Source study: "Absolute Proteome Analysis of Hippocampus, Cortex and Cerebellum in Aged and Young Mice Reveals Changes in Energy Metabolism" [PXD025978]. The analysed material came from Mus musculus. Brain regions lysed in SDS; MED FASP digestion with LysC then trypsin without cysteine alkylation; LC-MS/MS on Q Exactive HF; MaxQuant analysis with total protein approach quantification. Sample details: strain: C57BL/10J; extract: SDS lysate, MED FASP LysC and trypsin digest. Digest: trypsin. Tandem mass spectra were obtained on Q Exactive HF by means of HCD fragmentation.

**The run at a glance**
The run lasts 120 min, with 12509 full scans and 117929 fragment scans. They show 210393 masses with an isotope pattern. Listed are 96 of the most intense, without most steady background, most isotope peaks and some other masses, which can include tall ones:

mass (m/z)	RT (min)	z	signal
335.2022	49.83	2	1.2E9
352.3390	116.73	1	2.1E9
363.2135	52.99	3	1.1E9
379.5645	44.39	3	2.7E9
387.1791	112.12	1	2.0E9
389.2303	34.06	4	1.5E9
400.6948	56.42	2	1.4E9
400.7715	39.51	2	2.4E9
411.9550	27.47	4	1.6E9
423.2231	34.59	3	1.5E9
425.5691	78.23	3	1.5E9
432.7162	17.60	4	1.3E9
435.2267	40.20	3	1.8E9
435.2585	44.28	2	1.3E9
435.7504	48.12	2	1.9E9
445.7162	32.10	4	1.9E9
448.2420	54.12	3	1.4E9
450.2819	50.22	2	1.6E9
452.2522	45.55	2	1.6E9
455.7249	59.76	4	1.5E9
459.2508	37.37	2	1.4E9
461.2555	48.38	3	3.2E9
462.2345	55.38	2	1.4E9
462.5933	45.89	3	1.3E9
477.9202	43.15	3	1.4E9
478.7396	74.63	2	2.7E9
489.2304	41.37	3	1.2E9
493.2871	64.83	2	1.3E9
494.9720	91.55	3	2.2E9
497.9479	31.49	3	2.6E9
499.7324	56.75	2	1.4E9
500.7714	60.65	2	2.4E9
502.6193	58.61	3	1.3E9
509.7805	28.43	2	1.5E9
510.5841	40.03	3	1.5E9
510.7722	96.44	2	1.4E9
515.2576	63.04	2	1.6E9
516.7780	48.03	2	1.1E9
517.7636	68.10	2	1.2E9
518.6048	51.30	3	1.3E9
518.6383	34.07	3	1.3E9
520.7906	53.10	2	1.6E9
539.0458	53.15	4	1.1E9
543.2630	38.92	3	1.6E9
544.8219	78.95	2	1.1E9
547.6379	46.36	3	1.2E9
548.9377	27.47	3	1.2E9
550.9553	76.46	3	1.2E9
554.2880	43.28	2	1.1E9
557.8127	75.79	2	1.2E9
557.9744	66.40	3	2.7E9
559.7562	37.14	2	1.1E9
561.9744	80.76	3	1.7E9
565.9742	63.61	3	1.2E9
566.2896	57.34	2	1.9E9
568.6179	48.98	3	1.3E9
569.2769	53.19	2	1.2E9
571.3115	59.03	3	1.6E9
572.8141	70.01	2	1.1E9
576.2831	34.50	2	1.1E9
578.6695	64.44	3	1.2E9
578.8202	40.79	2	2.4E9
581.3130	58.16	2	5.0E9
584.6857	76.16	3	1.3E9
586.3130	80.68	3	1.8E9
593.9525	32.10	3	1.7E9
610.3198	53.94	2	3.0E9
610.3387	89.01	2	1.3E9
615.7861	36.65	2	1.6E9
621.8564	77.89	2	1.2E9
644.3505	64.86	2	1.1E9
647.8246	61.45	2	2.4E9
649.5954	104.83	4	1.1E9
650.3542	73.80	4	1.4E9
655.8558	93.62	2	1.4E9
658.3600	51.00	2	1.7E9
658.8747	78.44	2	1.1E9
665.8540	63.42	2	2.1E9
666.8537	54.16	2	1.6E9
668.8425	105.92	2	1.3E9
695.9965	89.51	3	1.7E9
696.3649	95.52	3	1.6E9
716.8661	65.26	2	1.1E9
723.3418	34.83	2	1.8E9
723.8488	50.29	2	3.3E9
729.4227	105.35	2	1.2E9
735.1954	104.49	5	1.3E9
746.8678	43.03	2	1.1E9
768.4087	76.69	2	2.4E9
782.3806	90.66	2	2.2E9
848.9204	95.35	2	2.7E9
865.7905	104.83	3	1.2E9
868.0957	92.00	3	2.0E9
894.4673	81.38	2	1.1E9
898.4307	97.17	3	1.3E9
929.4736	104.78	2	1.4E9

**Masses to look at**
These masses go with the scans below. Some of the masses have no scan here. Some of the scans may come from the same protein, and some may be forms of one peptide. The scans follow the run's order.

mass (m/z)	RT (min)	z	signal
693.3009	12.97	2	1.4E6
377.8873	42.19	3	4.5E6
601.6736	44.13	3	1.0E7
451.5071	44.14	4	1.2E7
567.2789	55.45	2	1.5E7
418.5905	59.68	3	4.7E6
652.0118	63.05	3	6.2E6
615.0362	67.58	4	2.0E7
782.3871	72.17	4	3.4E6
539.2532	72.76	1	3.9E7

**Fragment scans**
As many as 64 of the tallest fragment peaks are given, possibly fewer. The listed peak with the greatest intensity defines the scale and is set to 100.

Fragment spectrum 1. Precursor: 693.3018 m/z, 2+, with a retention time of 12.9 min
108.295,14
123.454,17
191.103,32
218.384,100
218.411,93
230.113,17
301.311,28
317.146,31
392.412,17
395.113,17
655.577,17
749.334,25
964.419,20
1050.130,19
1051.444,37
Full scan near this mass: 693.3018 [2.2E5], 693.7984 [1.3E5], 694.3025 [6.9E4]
Ranked matches:
1. MSRSASESAGSSGTA	0.90
From: Receptor expression-enhancing protein 1 (Reep1, Q8BGH4)
What each peak is:
- y2 +TA, 191.103
- b7, 749.334
- b10 +SAG, 964.419
- b11 +S, 1051.444
- y3-H2O, 230.113
- y4-H2O, 317.146

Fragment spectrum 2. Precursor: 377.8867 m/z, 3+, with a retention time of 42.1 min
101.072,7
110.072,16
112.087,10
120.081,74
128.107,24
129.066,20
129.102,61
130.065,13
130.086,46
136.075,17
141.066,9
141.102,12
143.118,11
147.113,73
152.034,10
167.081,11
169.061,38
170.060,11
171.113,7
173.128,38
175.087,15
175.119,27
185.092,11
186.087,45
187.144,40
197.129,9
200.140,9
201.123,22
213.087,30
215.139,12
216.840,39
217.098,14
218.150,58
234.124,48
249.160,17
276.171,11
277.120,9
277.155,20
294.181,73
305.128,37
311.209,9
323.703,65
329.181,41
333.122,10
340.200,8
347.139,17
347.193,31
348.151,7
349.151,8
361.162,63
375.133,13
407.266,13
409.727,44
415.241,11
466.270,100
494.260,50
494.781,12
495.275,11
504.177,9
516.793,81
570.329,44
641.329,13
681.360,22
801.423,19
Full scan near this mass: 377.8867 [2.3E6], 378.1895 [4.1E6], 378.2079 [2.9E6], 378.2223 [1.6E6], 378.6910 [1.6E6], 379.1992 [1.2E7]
Ranked matches:
1. VTLGDTLTRR	0.95
From: Apoptotic chromatin condensation inducer in the nucleus (Acin1, Q9JIX8)
What each peak is:
- y1 +R, 175.119
- y5 2+, 323.703
- y7 2+ +GD, 409.727
- y8 2+ +L, 466.270
- y9 2+ +T, 516.793
- b2 +VT, 201.123
- y3-NH3, 415.241
- a2, 173.128
- imm(R-NH3), 112.087

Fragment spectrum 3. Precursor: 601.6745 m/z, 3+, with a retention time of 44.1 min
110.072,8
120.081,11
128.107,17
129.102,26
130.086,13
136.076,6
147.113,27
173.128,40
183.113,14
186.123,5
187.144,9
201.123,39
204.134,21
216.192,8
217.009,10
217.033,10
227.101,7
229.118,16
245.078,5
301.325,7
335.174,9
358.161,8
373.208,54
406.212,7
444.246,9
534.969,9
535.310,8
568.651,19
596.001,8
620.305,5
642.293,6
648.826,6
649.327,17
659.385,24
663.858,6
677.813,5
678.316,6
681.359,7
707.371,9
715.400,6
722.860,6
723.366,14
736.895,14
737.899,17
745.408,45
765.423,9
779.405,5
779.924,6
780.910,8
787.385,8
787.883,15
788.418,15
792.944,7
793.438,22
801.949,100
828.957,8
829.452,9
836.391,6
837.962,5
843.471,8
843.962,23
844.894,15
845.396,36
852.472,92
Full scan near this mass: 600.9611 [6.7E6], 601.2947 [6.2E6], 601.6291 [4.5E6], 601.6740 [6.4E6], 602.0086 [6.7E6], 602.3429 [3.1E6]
Relative to scan 2, this peptide measures about 671.36 Da heavier. The peaks in common include scan 2's b2. Moved by the same mass, divided by the ion's charge: scan 2's y5 2+ to 659.385 (y11 2+ here), y7 2+ to 745.408 (y13 2+ here), y8 2+ to 801.949 (y14 2+ here), y9 2+ to 852.472 (y15 2+ here).
Ranked matches:
1. VTLGDTLTRRSISQQK	0.90
From: Apoptotic chromatin condensation inducer in the nucleus (Acin1, Q9JIX8)
What each peak is:
- y1 +K, 147.113
- y11 2+, 659.385
- y13 2+ +GD, 745.408
- y14 2+ +L, 801.949
- y14 3+, 534.969
- y15 2+ +T, 852.472
- y15 3+, 568.651
- b2 +VT, 201.123
- b15 2+, 828.957
- y1-H2O, 129.102
- y1-NH3, 130.086
- y7-NH3, 829.452
- y13-NH3 2+, 736.895
- y14-H2O 2+, 792.944
- y14-NH3 2+, 793.438
- y15-H2O 2+, 843.471
- y15-NH3 2+, 843.962
- b2-H2O, 183.113
- a2, 173.128
- prec-NH3 3+, 596.001

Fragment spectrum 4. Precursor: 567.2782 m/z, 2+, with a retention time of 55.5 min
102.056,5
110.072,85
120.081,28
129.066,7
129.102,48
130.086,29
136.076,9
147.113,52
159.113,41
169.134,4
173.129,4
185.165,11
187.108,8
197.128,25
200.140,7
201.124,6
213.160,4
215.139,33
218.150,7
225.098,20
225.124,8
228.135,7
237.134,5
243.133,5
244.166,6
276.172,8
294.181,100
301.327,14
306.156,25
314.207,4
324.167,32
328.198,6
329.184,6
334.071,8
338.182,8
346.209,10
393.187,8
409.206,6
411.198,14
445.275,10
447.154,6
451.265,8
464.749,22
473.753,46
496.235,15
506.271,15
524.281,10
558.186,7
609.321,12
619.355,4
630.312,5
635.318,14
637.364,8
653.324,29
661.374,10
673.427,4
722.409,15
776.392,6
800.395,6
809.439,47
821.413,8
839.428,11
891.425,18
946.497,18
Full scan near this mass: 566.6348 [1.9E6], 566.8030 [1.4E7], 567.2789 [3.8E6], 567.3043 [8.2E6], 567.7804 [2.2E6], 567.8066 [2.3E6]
Ranked matches:
1. EIDDCLVQAK	0.99
From: Receptor expression-enhancing protein 1 (Reep1, Q8BGH4)
What each peak is:
- y1 +K, 147.113
- y2 +A, 218.150
- y3 +Q, 346.209
- y4 +V, 445.275
- y6 +CL, 661.374
- y7 +D, 776.392
- y8 +D, 891.425
- b2 +EI, 243.133
- y1-H2O, 129.102
- y1-NH3, 130.086
- y2-H2O, 200.140
- y2-NH3, 201.124
- y3-H2O, 328.198
- y3-NH3, 329.184
- b2-H2O, 225.124
- b5-H2O, 558.186
- a1, 102.056
- a2, 215.139
Apparently also in the isolation window: SVHSLISDFK [z=2] - b2 187.108, y2 294.181, b3 324.167, y3 409.206, b4 411.198, b5 524.281, y5 609.321, b6 637.364, y6 722.409, y7 809.439, b8 839.428, y8 946.497

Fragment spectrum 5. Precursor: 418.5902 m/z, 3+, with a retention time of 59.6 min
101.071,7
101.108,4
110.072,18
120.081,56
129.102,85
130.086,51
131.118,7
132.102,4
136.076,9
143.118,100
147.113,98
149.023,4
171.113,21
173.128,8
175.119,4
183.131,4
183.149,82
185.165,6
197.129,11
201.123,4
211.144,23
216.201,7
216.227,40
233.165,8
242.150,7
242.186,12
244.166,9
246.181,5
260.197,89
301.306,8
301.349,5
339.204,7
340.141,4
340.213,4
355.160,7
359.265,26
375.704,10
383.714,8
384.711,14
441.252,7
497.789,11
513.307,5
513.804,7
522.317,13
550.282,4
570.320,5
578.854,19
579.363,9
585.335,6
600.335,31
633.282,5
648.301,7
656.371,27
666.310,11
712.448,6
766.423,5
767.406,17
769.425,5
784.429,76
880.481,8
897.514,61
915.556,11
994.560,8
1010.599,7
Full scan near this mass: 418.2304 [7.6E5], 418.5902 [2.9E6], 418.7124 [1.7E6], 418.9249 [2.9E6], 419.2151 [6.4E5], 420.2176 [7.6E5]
Ranked matches:
1. PLQALRVTDLK	0.99
From: Apoptotic chromatin condensation inducer in the nucleus (Acin1, Q9JIX8)
What each peak is:
- y1 +K, 147.113
- y2 +L, 260.197
- y8, 915.556
- y9 2+ +Q, 522.317
- y10 2+ +L, 578.854
- b2 +PL, 211.144
- b3 +Q, 339.204
- b6 2+ +ALR, 340.213
- b9 +VTD, 994.560
- b9 2+, 497.789
- y1-H2O, 129.102
- y1-NH3, 130.086
- y2-H2O, 242.186
- y9-H2O 2+, 513.307
- y9-NH3 2+, 513.804
- a2, 183.149
- imm(Q), 101.071
- imm(K), 101.108

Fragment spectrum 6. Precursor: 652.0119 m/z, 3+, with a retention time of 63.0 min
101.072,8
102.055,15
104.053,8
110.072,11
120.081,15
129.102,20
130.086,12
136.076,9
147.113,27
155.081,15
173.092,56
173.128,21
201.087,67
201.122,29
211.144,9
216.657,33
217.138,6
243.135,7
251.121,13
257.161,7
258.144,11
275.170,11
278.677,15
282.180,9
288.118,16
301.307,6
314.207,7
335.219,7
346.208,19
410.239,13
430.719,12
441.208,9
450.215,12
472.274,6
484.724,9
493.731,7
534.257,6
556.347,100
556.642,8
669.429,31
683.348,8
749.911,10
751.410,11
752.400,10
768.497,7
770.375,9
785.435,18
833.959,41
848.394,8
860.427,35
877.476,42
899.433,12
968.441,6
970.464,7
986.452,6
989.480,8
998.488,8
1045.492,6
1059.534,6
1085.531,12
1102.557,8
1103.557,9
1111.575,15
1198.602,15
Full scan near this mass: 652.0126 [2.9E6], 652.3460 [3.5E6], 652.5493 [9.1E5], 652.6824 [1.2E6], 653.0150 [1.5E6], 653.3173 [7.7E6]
Ranked matches:
1. AESPAGRVSDESVLPLAQK	0.99
From: Apoptotic chromatin condensation inducer in the nucleus (Acin1, Q9JIX8)
What each peak is:
- y1 +K, 147.113
- y2 +Q, 275.170
- y3 +A, 346.208
- y5 +PL, 556.347
- y5 2+, 278.677
- y6 +L, 669.429
- y6 2+, 335.219
- y7 +V, 768.497
- y14 2+, 749.911
- y15 2+ +A, 785.435
- y16 2+ +P, 833.959
- y17 2+ +S, 877.476
- b2 +AE, 201.087
- b3 +S, 288.118
- b10, 970.464
- y1-H2O, 129.102
- y1-NH3, 130.086
- y2-H2O, 257.161
- y2-NH3, 258.144
- a2, 173.092
- int LP, 211.144
- int PLA, 282.180
- int PLAQ, 410.239
- imm(Q), 101.072
- imm(E), 102.055

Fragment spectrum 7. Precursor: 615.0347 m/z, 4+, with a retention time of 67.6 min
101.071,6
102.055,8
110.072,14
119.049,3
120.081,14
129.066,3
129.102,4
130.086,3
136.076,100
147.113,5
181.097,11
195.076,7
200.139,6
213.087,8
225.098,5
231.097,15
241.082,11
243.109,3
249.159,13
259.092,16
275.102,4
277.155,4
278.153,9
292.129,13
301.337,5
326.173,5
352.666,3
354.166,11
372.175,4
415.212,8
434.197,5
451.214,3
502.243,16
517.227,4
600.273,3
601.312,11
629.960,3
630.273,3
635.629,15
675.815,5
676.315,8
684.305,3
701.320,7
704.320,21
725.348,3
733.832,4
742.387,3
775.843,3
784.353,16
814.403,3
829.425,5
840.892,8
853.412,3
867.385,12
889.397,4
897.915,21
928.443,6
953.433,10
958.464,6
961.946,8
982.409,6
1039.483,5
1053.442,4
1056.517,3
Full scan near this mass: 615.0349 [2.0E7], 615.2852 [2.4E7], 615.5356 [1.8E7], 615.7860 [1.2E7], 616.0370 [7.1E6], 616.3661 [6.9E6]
Ranked matches:
1. EELYQNLTREQADYCVSHMK	0.99
From: Spectrin alpha chain, non-erythrocytic 1 (Sptan1, P16546)
What each peak is:
- y1 +K, 147.113
- y2 +M, 278.153
- y3 +H, 415.212
- y4 +S, 502.243
- y5 +V, 601.312
- y6 +C, 704.320
- y6 2+, 352.666
- y7 +Y, 867.385
- y7 2+, 434.197
- y8 +D, 982.409
- y9 +A, 1053.442
- y12 2+ +REQ, 733.832
- y13 2+ +T, 784.353
- y14 2+ +L, 840.892
- y15 2+ +N, 897.915
- y16 2+ +Q, 961.946
- b2 +EE, 259.092
- b3 +L, 372.175
- y1-H2O, 129.102
- y1-NH3, 130.086
- y13-NH3 2+, 775.843
- y15-NH3 2+, 889.397
- y16-NH3 2+, 953.433
- b2-H2O, 241.082
- b3-H2O, 354.166
- b4-H2O, 517.227
- a1, 102.055
- a2, 231.097
- int SH, 225.098
- int QN, 243.109
- int LY-CO, 249.159
- int LY, 277.155
- int YQ, 292.129
- imm(Q), 101.071
- imm(H), 110.072
- imm(Y), 136.076

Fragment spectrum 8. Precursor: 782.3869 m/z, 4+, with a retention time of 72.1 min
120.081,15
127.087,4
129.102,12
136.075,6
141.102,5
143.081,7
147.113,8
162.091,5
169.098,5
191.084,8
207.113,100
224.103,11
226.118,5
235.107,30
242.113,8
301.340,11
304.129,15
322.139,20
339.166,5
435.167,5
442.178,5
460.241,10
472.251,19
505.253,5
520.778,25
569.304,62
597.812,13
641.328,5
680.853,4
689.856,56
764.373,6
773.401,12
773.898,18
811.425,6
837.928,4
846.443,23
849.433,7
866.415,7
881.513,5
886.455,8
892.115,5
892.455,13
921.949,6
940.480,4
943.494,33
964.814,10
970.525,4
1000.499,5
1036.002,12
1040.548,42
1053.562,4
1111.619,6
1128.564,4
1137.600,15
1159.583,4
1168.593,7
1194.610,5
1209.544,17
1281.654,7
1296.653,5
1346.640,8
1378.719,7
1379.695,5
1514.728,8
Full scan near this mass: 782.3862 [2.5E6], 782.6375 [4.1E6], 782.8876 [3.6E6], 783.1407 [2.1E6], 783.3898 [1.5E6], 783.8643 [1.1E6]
Ranked matches:
1. SFSMQDLTTIRGDGAPAPSGPPPPGTGRSSGK	0.90
From: Receptor expression-enhancing protein 1 (Reep1, Q8BGH4)
What each peak is:
- y1 +K, 147.113
- y9, 846.443
- y10 +P, 943.494
- y10 2+, 472.251
- y11 +P, 1040.548
- y11 2+, 520.778
- y12 +P, 1137.600
- y12 2+, 569.304
- y13 +G, 1194.610
- y13 2+, 597.812
- y14 +S, 1281.654
- y14 2+, 641.328
- y15 +P, 1378.719
- y15 2+, 689.856
- y15 3+, 460.241
- y17 2+ +PA, 773.898
- y19 2+ +GA, 837.928
- y25 2+, 1159.583
- y25 3+, 773.401
- y27 3+ +DL, 849.433
- y28 3+ +Q, 892.115
- y30 3+ +SM, 964.814
- b2 +SF, 235.107
- b3 +S, 322.139
- y1-H2O, 129.102
- y15-H2O 2+, 680.853
- b3-H2O, 304.129
- b4-H2O, 435.167
- a2, 207.113
- int AP-CO, 141.102
- int AP, 169.098
- int PSG-H2O, 224.103
- int GAP, 226.118
- int PSG, 242.113
- int PSGP, 339.166
- imm(F), 120.081
- y28 3+ 13C, 892.455

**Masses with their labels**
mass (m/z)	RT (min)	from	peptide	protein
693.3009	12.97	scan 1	MSRSASESAGSSGTA	Reep1
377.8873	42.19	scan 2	VTLGDTLTRR	Acin1
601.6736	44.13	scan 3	VTLGDTLTRRSISQQK	Acin1
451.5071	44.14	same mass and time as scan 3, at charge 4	VTLGDTLTRRSISQQK	Acin1
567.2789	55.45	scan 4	EIDDCLVQAK	Reep1
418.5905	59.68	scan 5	PLQALRVTDLK	Acin1
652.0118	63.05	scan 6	AESPAGRVSDESVLPLAQK	Acin1
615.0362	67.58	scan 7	EELYQNLTREQADYCVSHMK	Sptan1
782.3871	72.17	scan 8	SFSMQDLTTIRGDGAPAPSGPPPPGTGRSSGK	Reep1
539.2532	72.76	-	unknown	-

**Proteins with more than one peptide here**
- Scans 1, 4 and 8: 3 peptides of Receptor expression-enhancing protein 1 (Reep1, Q8BGH4). These scans cover residues 102-111, 150-181 and 187-201 of its 201 residues.
- Scans 2, 3, 5 and 6: 4 peptides of Apoptotic chromatin condensation inducer in the nucleus (Acin1, Q9JIX8). These scans cover residues 71-81, 489-507 and 970-985 of its 1338 residues.